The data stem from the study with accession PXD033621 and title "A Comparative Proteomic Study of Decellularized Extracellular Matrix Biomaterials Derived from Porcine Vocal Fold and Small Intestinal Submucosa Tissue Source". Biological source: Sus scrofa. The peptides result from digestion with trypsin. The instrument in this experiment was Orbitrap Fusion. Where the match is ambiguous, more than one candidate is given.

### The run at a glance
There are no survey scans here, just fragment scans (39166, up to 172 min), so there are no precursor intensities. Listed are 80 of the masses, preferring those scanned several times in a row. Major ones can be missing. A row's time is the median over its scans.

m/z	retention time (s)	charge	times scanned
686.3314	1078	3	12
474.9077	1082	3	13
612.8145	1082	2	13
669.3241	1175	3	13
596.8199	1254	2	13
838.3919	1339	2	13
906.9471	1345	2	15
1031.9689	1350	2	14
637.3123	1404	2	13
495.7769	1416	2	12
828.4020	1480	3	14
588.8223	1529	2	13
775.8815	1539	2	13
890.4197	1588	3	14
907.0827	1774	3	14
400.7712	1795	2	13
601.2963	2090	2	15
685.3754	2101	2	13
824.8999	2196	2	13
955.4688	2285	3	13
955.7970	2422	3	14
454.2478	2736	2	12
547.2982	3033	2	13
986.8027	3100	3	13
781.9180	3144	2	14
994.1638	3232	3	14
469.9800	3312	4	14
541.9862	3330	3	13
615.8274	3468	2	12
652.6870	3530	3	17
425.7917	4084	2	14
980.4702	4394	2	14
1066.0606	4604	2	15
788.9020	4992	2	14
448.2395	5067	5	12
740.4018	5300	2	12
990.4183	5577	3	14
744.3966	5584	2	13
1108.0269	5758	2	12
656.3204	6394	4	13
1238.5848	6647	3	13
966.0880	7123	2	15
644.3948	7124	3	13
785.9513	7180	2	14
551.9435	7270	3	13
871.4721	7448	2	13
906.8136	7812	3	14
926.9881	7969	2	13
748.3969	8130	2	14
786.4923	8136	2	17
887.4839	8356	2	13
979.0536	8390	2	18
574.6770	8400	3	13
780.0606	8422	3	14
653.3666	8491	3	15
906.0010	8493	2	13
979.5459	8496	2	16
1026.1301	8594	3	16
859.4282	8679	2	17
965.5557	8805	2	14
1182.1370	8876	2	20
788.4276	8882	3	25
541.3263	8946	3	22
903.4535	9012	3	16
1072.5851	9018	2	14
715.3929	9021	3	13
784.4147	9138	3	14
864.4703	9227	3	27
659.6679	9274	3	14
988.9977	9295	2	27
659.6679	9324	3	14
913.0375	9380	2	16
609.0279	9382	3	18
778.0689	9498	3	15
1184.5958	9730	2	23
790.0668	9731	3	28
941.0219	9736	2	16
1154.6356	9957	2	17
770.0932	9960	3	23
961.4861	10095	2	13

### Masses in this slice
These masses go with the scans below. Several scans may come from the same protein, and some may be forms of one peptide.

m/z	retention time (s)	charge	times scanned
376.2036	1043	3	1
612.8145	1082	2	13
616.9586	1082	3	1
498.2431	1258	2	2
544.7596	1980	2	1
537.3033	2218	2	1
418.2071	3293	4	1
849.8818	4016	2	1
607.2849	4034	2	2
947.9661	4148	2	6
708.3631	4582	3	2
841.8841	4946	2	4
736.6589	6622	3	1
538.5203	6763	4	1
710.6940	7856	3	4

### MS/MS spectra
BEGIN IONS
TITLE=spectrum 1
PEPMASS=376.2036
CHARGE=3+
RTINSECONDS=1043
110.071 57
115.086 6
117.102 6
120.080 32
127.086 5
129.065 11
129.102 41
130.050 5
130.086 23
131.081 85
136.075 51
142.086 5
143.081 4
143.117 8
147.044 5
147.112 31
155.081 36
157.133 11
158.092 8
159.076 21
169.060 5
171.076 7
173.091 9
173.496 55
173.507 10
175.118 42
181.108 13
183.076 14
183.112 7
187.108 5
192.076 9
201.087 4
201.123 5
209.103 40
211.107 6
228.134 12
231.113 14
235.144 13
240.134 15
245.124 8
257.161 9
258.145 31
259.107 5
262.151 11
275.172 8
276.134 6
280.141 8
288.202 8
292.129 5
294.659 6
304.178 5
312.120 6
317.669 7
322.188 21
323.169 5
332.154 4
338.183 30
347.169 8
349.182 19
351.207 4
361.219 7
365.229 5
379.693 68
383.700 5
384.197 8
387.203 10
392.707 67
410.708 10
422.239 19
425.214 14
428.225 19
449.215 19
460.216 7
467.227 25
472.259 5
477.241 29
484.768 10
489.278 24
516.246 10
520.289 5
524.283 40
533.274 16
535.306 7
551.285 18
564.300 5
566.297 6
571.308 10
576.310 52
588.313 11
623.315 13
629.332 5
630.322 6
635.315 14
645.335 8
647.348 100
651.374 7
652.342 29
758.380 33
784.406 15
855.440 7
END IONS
Putative peptide: SALAHAVQSSR
Probability: 99%
Source protein: Myosin-1 (MYH1, Q9TV61) (or a close relative)
Matched peaks: 175.118 y1 | 262.151 y2 | 349.182 y3 | 477.241 y4 | 576.310 y5 | 647.348 y6 | 784.406 y7 | 392.707 y7 2+ | 855.440 y8 | 428.225 y8 2+ | 484.768 y9 2+ | 520.289 y10 2+ | 159.076 b2 | 158.092 y1-NH3 | 245.124 y2-NH3 | 332.154 y3-NH3 | 460.216 y4-NH3 | 629.332 y6-H2O | 630.322 y6-NH3 | 383.700 y7-H2O 2+ | 384.197 y7-NH3 2+ | 131.081 a2 | 280.141 int(AHA) | 322.188 int(LAH) | 110.071 Imm-H

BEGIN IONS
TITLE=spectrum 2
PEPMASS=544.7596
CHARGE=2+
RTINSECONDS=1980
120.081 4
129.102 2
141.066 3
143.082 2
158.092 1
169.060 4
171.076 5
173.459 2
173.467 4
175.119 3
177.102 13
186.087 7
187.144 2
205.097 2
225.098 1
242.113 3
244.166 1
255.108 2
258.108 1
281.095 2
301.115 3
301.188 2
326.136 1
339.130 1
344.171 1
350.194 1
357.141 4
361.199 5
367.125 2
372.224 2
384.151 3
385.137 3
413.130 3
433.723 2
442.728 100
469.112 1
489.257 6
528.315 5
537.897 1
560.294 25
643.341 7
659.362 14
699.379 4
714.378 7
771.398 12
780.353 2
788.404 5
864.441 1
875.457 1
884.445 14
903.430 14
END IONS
Putative peptide: ANS(+27.99)EVAQWR
Probability: 90%
Source protein: Myosin-1 (MYH1, Q9TV61) (or a close relative)
Matched peaks: 175.119 y1 | 361.199 y2 | 489.257 y3 | 560.294 y4 | 659.362 y5 | 788.404 y6 | 903.430 y7 | 186.087 b2 | 301.115 b3 | 344.171 y2-NH3 | 169.060 b2-NH3 | 413.130 b4-NH3 | 158.092 a2

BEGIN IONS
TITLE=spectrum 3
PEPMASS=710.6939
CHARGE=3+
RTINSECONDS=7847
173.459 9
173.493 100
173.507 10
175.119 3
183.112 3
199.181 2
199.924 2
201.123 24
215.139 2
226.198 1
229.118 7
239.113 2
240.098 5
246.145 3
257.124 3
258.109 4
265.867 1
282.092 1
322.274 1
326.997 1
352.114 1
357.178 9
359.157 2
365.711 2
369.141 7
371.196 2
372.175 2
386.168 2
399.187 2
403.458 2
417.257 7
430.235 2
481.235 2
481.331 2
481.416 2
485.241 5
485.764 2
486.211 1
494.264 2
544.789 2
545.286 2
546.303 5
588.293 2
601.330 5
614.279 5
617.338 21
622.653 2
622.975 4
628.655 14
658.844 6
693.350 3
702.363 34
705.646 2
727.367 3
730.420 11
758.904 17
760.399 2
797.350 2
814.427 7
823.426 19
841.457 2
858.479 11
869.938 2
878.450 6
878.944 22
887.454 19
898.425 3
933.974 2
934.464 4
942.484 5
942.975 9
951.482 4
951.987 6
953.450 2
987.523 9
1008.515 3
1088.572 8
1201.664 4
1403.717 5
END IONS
Putative peptide: N(+0.98)LQQEISDLTEQIAEGGKR
Probability: 99%
Source protein: Myosin-1 (MYH1, Q9TV61) (or a close relative)
Matched peaks: 175.119 y1 | 417.257 y4 | 546.303 y5 | 617.338 y6 | 730.420 y7 | 365.711 y7 2+ | 858.479 y8 | 987.523 y9 | 494.264 y9 2+ | 1088.572 y10 | 544.789 y10 2+ | 1201.664 y11 | 601.330 y11 2+ | 658.844 y12 2+ | 1403.717 y13 | 702.363 y13 2+ | 758.904 y14 2+ | 823.426 y15 2+ | 887.454 y16 2+ | 951.482 y17 2+ | 229.118 b2 | 357.178 b3 | 485.241 b4 | 614.279 b5 | 727.367 b6 | 841.457 y8-NH3 | 693.350 y13-H2O 2+ | 814.427 y15-H2O 2+ | 878.450 y16-H2O 2+ | 878.944 y16-NH3 2+ | 942.484 y17-H2O 2+ | 942.975 y17-NH3 2+ | 201.123 a2 | 215.139 int(LT) | 240.098 int(QE-H2O) | 257.124 int(QQ) | 258.109 int(QE) | 359.157 int(TEQ) | 371.196 int(QEI) | 386.168 int(QQE) | 545.286 y10 2+ isotope | 951.987 y17 2+ isotope

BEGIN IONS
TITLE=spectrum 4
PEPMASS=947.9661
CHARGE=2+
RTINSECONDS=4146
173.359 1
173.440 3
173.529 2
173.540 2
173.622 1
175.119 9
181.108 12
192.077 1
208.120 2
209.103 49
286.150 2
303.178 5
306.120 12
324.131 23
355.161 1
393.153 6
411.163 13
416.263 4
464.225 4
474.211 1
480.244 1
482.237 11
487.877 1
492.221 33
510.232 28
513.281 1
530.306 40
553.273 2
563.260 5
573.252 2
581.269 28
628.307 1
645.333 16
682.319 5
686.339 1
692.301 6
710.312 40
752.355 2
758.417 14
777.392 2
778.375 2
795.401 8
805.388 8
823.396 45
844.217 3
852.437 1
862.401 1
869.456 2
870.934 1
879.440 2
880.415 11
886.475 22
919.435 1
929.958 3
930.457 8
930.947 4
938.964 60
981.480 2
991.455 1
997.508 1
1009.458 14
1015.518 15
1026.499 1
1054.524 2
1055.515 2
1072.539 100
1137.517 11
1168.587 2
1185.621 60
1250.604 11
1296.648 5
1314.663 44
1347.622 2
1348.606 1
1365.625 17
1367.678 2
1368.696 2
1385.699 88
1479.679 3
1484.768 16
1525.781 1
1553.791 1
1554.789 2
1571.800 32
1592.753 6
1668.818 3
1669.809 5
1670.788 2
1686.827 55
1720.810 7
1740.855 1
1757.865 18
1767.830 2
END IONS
Putative peptide: HADSVAELGEQIDNLQR
Probability: 99%
Source protein: Myosin-1 (MYH1, Q9TV61) (or a close relative)
Matched peaks: 175.119 y1 | 303.178 y2 | 416.263 y3 | 530.306 y4 | 645.333 y5 | 758.417 y6 | 886.475 y7 | 1015.518 y8 | 1072.539 y9 | 1185.621 y10 | 1314.663 y11 | 1385.699 y12 | 1484.768 y13 | 1571.800 y14 | 1686.827 y15 | 1757.865 y16 | 879.440 y16 2+ | 209.103 b2 | 324.131 b3 | 411.163 b4 | 510.232 b5 | 581.269 b6 | 710.312 b7 | 823.396 b8 | 880.415 b9 | 1009.458 b10 | 1137.517 b11 | 1250.604 b12 | 1365.625 b13 | 1479.679 b14 | 1592.753 b15 | 1720.810 b16 | 286.150 y2-NH3 | 513.281 y4-NH3 | 628.307 y5-NH3 | 869.456 y7-NH3 | 997.508 y8-H2O | 1054.524 y9-H2O | 1055.515 y9-NH3 | 1168.587 y10-NH3 | 1296.648 y11-H2O | 1367.678 y12-H2O | 1553.791 y14-H2O | 1554.789 y14-NH3 | 777.392 y14-H2O 2+ | 1668.818 y15-H2O | 1669.809 y15-NH3 | 1740.855 y16-NH3 | 870.934 y16-NH3 2+ | 306.120 b3-H2O | 393.153 b4-H2O | 492.221 b5-H2O | 563.260 b6-H2O | 692.301 b7-H2O | 805.388 b8-H2O | 862.401 b9-H2O | 991.455 b10-H2O | 1347.622 b13-H2O | 1348.606 b13-NH3 | 181.108 a2 | 482.237 a5 | 553.273 a6 | 682.319 a7 | 795.401 a8 | 938.964 parent-H2O 2+

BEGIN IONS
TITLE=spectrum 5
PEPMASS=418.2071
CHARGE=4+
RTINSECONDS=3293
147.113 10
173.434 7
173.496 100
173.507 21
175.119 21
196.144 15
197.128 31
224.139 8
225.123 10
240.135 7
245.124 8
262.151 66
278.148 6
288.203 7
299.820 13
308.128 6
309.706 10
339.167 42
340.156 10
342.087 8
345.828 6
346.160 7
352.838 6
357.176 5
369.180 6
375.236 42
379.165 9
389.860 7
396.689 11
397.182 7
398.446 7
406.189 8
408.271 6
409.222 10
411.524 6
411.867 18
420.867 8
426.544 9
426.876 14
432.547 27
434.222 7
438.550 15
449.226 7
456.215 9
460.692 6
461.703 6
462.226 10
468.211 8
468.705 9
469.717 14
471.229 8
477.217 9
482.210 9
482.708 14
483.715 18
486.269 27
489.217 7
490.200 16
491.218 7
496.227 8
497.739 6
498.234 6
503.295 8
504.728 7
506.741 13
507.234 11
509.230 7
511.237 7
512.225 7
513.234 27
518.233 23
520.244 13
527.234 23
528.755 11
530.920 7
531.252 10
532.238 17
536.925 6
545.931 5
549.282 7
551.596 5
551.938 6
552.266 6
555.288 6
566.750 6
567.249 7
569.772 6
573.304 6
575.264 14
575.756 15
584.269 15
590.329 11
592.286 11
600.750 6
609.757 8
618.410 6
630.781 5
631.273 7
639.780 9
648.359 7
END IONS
Putative peptide: QLDEKDTLVSQLSR, carrying a calcium ion in place of two protons (+37.947 Da) at an undetermined site
Probability: 90%
Source protein: Myosin-1 (MYH1, Q9TV61)
Matched peaks: 175.119 y1 | 262.151 y2 | 375.236 y3 | 503.295 y4 | 590.329 y5 | 528.755 y9 2+ | 438.550 y11 3+ | 357.176 b3 | 491.218 b8 2+ | 584.269 b10 2+ | 245.124 y2-NH3 | 486.269 y4-NH3 | 573.304 y5-NH3 | 520.244 y9-NH3 2+ | 224.139 b2-H2O | 225.123 b2-NH3 | 339.167 b3-H2O | 340.156 b3-NH3 | 468.211 b4-H2O | 482.210 b8-H2O 2+ | 482.708 b8-NH3 2+ | 532.238 b9-NH3 2+ | 575.264 b10-H2O 2+ | 575.756 b10-NH3 2+ | 639.780 b11-NH3 2+

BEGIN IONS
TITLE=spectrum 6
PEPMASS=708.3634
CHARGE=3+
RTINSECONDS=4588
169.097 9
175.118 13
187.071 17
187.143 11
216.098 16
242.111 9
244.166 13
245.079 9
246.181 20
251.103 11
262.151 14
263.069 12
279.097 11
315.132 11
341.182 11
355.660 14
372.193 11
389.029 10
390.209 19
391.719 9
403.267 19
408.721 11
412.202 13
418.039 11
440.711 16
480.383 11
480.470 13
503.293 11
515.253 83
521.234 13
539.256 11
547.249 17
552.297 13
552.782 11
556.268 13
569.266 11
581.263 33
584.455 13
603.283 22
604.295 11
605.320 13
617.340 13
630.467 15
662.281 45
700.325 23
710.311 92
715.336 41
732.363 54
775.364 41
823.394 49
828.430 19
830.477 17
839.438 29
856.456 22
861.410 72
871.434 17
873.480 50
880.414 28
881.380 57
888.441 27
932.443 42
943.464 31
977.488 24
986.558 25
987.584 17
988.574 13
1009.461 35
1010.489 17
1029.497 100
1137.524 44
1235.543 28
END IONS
Putative peptide: unidentified

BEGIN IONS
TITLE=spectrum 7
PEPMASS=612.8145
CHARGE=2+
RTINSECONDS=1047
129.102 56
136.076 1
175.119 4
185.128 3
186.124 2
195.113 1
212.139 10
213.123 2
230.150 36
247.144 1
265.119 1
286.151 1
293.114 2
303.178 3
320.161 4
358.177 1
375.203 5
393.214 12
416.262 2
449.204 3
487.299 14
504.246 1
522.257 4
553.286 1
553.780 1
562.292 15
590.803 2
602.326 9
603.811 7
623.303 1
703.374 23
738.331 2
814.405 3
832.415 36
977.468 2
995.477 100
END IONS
Putative peptide: TKYETDAIQR
Probability: 99%
Source protein: Myosin-1 (MYH1, Q9TV61) (or a close relative)
Matched peaks: 175.119 y1 | 303.178 y2 | 416.262 y3 | 487.299 y4 | 602.326 y5 | 703.374 y6 | 832.415 y7 | 995.477 y8 | 562.292 y9 2+ | 230.150 b2 | 393.214 b3 | 522.257 b4 | 623.303 b5 | 738.331 b6 | 286.151 y2-NH3 | 814.405 y7-H2O | 977.468 y8-H2O | 553.286 y9-H2O 2+ | 553.780 y9-NH3 2+ | 212.139 b2-H2O | 213.123 b2-NH3 | 375.203 b3-H2O | 504.246 b4-H2O | 603.811 parent-H2O 2+ | 185.128 int(AI) | 265.119 int(YE-CO) | 293.114 int(YE) | 136.076 Imm-Y

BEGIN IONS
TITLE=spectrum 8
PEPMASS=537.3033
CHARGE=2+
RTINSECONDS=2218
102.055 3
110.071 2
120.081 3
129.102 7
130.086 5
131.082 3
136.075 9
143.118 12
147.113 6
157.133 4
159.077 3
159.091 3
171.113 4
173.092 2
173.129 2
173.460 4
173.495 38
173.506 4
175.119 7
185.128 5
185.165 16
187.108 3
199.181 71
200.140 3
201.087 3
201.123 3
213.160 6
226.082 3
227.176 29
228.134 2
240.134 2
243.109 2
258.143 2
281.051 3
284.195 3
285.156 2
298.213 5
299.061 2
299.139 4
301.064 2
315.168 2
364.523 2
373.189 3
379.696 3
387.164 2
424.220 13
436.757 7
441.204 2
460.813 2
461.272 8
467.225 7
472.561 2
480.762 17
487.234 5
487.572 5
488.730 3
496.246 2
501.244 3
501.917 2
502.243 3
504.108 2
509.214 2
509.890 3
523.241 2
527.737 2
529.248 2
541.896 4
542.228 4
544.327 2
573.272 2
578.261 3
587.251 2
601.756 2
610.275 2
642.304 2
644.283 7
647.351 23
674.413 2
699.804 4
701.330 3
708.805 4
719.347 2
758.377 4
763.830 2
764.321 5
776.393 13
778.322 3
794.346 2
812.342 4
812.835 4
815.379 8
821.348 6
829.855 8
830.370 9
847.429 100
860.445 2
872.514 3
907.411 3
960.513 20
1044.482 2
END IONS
Putative peptide: ILAEWK(+58.01)QK
Probability: 75%
Alternatives: something else (25%)
Source protein: Myosin-1 (MYH1, Q9TV61) (or a close relative), if the peptide is right
Matched peaks: 147.113 y1 | 461.272 y3 | 647.351 y4 | 776.393 y5 | 847.429 y6 | 424.220 y6 2+ | 960.513 y7 | 480.762 y7 2+ | 227.176 b2 | 298.213 b3 | 129.102 y1-H2O | 130.086 y1-NH3 | 258.143 y2-NH3 | 758.377 y5-H2O | 379.696 y5-H2O 2+ | 199.181 a2 | 157.133 int(LA-CO) | 173.092 int(AE-CO) | 185.128 int(LA) | 201.087 int(AE) | 315.168 int(K(+58.01)Q) | 373.189 int(WK(+58.01)) | 387.164 int(AEW) | 501.244 int(WK(+58.01)Q) | 102.055 Imm-E | 159.091 Imm-W

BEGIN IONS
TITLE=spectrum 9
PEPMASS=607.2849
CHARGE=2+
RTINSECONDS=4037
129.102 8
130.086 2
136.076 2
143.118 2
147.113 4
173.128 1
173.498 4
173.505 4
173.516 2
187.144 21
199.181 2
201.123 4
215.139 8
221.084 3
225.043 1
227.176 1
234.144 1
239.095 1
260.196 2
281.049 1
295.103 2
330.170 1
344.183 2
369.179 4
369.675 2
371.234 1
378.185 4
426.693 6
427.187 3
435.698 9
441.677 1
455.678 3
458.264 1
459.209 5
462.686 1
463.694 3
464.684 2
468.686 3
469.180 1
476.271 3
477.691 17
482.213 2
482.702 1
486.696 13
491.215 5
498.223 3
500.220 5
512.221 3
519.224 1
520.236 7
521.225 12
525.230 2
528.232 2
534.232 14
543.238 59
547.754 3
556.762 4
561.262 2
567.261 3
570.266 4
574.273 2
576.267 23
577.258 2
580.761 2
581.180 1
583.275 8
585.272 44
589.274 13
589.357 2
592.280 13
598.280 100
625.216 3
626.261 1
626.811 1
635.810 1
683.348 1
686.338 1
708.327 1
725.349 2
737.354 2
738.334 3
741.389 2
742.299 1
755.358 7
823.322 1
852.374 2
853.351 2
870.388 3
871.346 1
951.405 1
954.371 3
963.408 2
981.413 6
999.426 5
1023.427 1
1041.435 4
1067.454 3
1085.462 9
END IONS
Putative peptide: unassigned

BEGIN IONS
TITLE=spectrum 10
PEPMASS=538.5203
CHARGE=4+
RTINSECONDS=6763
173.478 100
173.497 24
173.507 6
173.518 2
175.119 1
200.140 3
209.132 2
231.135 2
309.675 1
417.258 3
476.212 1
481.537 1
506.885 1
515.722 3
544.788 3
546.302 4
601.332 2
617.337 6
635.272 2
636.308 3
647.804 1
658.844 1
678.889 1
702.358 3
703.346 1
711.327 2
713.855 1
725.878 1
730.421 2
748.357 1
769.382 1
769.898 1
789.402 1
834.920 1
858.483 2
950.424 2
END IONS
Against scan 3, the neutral mass is about 20.99 Da heavier. The peaks in common include scan 3's y5, y6, y7, y8, y10 2+, y11 2+, y12 2+ and y13 2+. Moved by the same mass: that scan's b5 to 635.272, b6 to 748.357.
Putative peptide: NLQQEISDLTEQIAEGGKR, carrying a sodium ion in place of a proton (+21.982 Da) at an undetermined site
Probability: 90%
Source protein: Myosin-1 (MYH1, Q9TV61) (or a close relative)
Matched peaks: 175.119 y1 | 417.258 y4 | 209.132 y4 2+ | 546.302 y5 | 617.337 y6 | 730.421 y7 | 858.483 y8 | 544.788 y10 2+ | 601.332 y11 2+ | 658.844 y12 2+ | 702.358 y13 2+ | 635.272 b5 | 748.357 b6 | 950.424 b8 | 200.140 a2

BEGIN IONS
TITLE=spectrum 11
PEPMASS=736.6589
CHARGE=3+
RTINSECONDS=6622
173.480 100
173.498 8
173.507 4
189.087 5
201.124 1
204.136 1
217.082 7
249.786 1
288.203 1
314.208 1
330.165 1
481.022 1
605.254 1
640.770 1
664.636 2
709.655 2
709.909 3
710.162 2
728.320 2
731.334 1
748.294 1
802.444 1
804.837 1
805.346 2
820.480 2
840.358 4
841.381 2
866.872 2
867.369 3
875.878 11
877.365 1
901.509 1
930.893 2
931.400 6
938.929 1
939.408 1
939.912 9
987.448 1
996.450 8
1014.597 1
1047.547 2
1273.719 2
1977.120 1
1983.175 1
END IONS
Putative peptide: SEIQAALEEAEASLEHEEGK with a calcium ion in place of two protons (+37.947 Da) (unlocalised)
Probability: 20%
Alternatives: SELQAALEEAEASLEHEEGK plus a calcium ion in place of two protons (+37.947 Da), site not determined (20%); something else (60%)
Source protein: Myosin-1 (MYH1, Q9TV61) (or a close relative), if the peptide is right
Matched peaks (top candidate): 204.136 y2 | 728.320 y6 | 748.294 y13 2+ | 804.837 y14 2+ | 840.358 y15 2+ | 875.878 y16 2+ | 939.912 y17 2+ | 996.450 y18 2+ | 664.636 y18 3+ | 217.082 b2 | 330.165 b3 | 866.872 y16-H2O 2+ | 867.369 y16-NH3 2+ | 930.893 y17-H2O 2+ | 931.400 y17-NH3 2+ | 987.448 y18-H2O 2+ | 189.087 a2 | 805.346 y14 2+ isotope

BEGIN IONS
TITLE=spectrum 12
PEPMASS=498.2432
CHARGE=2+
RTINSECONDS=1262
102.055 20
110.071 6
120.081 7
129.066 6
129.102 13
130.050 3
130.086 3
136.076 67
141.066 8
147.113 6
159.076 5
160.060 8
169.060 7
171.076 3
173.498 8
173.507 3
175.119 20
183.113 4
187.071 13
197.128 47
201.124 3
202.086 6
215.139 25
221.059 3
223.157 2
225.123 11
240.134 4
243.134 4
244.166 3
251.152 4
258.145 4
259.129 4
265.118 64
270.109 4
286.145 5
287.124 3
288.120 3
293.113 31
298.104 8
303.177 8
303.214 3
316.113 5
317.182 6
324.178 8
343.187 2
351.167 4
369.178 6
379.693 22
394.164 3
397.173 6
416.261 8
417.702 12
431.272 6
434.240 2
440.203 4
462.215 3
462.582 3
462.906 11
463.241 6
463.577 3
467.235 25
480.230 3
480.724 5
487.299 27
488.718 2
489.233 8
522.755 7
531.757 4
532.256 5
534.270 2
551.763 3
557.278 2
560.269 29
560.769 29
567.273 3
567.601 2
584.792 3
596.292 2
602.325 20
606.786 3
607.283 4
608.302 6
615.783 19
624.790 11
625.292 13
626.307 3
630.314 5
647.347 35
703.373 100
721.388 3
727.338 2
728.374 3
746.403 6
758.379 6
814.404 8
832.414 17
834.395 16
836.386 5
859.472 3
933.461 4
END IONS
Relative to scan 7, the neutral mass is about 229.14 Da lighter. Shared peaks include that scan's y1, y2, y3, y4, y5, y6 and y7. Moved by the same mass: that scan's b4 to 293.113 (b2 here), b5 to 394.164 (b3 here).
Putative peptide: YETDAIQR
Probability: 99%
Source protein: Myosin-1 (MYH1, Q9TV61) (or a close relative)
Matched peaks: 175.119 y1 | 303.177 y2 | 416.261 y3 | 487.299 y4 | 602.325 y5 | 703.373 y6 | 832.414 y7 | 293.113 b2 | 394.164 b3 | 343.187 y6-H2O 2+ | 814.404 y7-H2O | 265.118 a2 | 489.233 parent-H2O 2+ | 270.109 int(TDA-H2O) | 288.120 int(TDA) | 102.055 Imm-E | 136.076 Imm-Y

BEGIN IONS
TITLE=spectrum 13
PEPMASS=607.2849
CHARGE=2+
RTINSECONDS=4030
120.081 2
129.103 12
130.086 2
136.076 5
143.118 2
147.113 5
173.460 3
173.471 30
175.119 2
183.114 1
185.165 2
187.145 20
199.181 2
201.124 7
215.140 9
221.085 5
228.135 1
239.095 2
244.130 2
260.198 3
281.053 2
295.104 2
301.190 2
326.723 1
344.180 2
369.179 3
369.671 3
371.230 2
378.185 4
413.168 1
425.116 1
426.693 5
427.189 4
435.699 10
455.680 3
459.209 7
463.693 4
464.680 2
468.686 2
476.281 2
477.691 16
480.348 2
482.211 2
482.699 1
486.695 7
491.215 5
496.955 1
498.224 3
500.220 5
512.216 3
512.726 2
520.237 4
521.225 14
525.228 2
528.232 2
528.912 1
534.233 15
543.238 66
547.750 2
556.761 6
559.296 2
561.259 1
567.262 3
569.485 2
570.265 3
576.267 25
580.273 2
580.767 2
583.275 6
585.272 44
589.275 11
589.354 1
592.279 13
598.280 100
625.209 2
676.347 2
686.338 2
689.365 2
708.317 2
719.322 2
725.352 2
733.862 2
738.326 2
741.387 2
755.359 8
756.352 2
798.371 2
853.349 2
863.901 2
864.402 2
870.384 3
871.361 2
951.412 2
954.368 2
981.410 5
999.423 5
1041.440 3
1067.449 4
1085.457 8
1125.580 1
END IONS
Putative peptide: no reliable match

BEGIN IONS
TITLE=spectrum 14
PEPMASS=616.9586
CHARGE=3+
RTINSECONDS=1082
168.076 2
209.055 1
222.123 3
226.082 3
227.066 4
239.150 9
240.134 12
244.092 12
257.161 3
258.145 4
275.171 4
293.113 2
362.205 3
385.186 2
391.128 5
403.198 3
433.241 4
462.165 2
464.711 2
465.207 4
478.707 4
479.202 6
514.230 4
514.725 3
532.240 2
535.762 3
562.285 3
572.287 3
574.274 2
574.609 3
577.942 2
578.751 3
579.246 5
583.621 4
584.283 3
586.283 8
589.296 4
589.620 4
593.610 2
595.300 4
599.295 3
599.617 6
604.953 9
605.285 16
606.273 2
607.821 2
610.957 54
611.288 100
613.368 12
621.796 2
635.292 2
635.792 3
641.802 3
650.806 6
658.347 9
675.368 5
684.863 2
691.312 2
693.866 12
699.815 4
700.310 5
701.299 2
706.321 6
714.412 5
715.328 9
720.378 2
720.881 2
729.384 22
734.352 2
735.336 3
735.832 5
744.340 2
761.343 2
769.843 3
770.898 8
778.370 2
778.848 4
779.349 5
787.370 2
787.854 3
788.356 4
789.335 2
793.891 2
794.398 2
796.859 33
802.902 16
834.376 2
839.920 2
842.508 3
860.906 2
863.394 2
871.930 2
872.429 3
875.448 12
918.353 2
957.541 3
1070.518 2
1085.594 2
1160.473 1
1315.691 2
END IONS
Putative peptide: no reliable match

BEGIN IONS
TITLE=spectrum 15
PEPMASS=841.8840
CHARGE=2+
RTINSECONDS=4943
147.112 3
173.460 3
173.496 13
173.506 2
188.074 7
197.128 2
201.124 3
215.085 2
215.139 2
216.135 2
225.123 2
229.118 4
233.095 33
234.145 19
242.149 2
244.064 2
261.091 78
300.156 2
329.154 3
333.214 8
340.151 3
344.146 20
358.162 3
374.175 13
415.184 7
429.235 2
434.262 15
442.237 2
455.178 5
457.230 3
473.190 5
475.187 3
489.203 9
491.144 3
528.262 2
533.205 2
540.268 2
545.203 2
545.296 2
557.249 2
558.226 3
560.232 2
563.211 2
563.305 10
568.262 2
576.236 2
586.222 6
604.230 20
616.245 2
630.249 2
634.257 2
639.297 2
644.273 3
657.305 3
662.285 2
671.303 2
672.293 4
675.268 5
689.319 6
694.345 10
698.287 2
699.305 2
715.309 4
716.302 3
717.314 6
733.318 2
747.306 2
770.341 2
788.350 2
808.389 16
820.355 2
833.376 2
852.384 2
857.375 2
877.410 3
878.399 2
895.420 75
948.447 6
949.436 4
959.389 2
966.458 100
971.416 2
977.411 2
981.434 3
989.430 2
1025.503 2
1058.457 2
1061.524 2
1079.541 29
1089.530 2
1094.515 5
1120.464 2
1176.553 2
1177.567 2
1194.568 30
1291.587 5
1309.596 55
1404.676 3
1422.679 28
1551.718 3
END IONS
Putative peptide: MEIDDLASNMETVSK
Probability: 99%
Source protein: Myosin-1 (MYH1, Q9TV61) (or a close relative)
Matched peaks: 147.112 y1 | 234.145 y2 | 333.214 y3 | 434.262 y4 | 563.305 y5 | 694.345 y6 | 808.389 y7 | 895.420 y8 | 966.458 y9 | 1079.541 y10 | 1194.568 y11 | 1309.596 y12 | 1422.679 y13 | 1551.718 y14 | 261.091 b2 | 374.175 b3 | 489.203 b4 | 604.230 b5 | 717.314 b6 | 788.350 b7 | 989.430 b9 | 1120.464 b10 | 216.135 y2-H2O | 545.296 y5-H2O | 877.410 y8-H2O | 878.399 y8-NH3 | 948.447 y9-H2O | 949.436 y9-NH3 | 1061.524 y10-H2O | 1176.553 y11-H2O | 1291.587 y12-H2O | 1404.676 y13-H2O | 586.222 b5-H2O | 699.305 b6-H2O | 770.341 b7-H2O | 857.375 b8-H2O | 971.416 b9-H2O | 233.095 a2 | 576.236 a5 | 689.319 a6 | 833.376 parent-NH3 2+ | 201.124 int(TV) | 229.118 int(ID) | 300.156 int(DLA) | 340.151 int(EID-H2O) | 344.146 int(IDD) | 358.162 int(EID) | 415.184 int(DDLA) | 457.230 int(IDDL) | 473.190 int(EIDD)

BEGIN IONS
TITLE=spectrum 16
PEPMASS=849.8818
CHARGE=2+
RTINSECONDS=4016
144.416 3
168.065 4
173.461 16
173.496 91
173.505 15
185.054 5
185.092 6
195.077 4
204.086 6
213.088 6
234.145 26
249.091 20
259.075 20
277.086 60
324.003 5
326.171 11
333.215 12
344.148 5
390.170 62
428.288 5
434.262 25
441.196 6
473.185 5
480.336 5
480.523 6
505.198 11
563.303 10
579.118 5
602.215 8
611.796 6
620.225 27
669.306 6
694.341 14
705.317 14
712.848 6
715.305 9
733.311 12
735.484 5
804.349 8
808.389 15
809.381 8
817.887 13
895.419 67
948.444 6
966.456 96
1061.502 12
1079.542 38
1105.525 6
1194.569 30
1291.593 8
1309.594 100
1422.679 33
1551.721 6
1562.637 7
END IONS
Compared with scan 15, the neutral mass is about 16.00 Da heavier. Recurring here: that scan's y7, y8, y9, y10, y11, y12, y13 and y14. Moved by the same mass: scan 15's b2 to 277.086, b3 to 390.170, b4 to 505.198, b5 to 620.225, b6 to 733.311.
Putative peptide: M(+15.99)EIDDLASNMETVSK
Probability: 99%
Source protein: Myosin-1 (MYH1, Q9TV61) (or a close relative)
Matched peaks: 234.145 y2 | 333.215 y3 | 434.262 y4 | 563.303 y5 | 694.341 y6 | 808.389 y7 | 895.419 y8 | 966.456 y9 | 1079.542 y10 | 1194.569 y11 | 1309.594 y12 | 1422.679 y13 | 1551.721 y14 | 277.086 b2 | 390.170 b3 | 505.198 b4 | 620.225 b5 | 733.311 b6 | 804.349 b7 | 948.444 y9-H2O | 1291.593 y12-H2O | 213.088 b2-CH4SO | 259.075 b2-H2O | 326.171 b3-CH4SO | 441.196 b4-CH4SO | 602.215 b5-H2O | 669.306 b6-CH4SO | 715.305 b6-H2O | 249.091 a2 | 705.317 a6 | 817.887 parent-CH4SO 2+ | 344.148 int(IDD) | 473.185 int(EIDD)

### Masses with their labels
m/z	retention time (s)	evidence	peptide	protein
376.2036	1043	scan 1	SALAHAVQSSR	MYH1 (or a close relative)
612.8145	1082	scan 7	TKYETDAIQR	MYH1 (or a close relative)
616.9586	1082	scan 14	unassigned	-
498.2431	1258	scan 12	YETDAIQR	MYH1 (or a close relative)
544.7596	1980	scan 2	ANS(+27.99)EVAQWR	MYH1 (or a close relative)
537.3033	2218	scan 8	ILAEWK(+58.01)QK (uncertain)	MYH1 (or a close relative), if the peptide is right
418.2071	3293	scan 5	QLDEKDTLVSQLSR, carrying a calcium ion in place of two protons (+37.947 Da) at an undetermined site	MYH1
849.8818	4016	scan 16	M(+15.99)EIDDLASNMETVSK	MYH1 (or a close relative)
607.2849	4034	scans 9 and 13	unassigned	-
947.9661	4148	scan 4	HADSVAELGEQIDNLQR	MYH1 (or a close relative)
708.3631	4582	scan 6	unassigned	-
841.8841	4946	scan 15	MEIDDLASNMETVSK	MYH1 (or a close relative)
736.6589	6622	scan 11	SEIQAALEEAEASLEHEEGK with a calcium ion in place of two protons (+37.947 Da) (unlocalised) (only a guess)	MYH1 (or a close relative), if the peptide is right
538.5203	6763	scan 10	NLQQEISDLTEQIAEGGKR + a sodium ion in place of a proton (+21.982 Da) (site open)	MYH1 (or a close relative)
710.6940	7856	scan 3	N(+0.98)LQQEISDLTEQIAEGGKR	MYH1 (or a close relative)

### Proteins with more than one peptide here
- Scans 1, 2, 3, 4, 5, 7, 10, 12, 15 and 16: 8 peptides of Myosin-1 (MYH1, Q9TV61). These scans cover residues 1200-1216, 1230-1244, 1294-1307, 1331-1341, 1368-1386 and 1508-1526 of its 1939 residues. 7 of the peptides could also come from a close relative. Scans 8 and 11 may belong here too.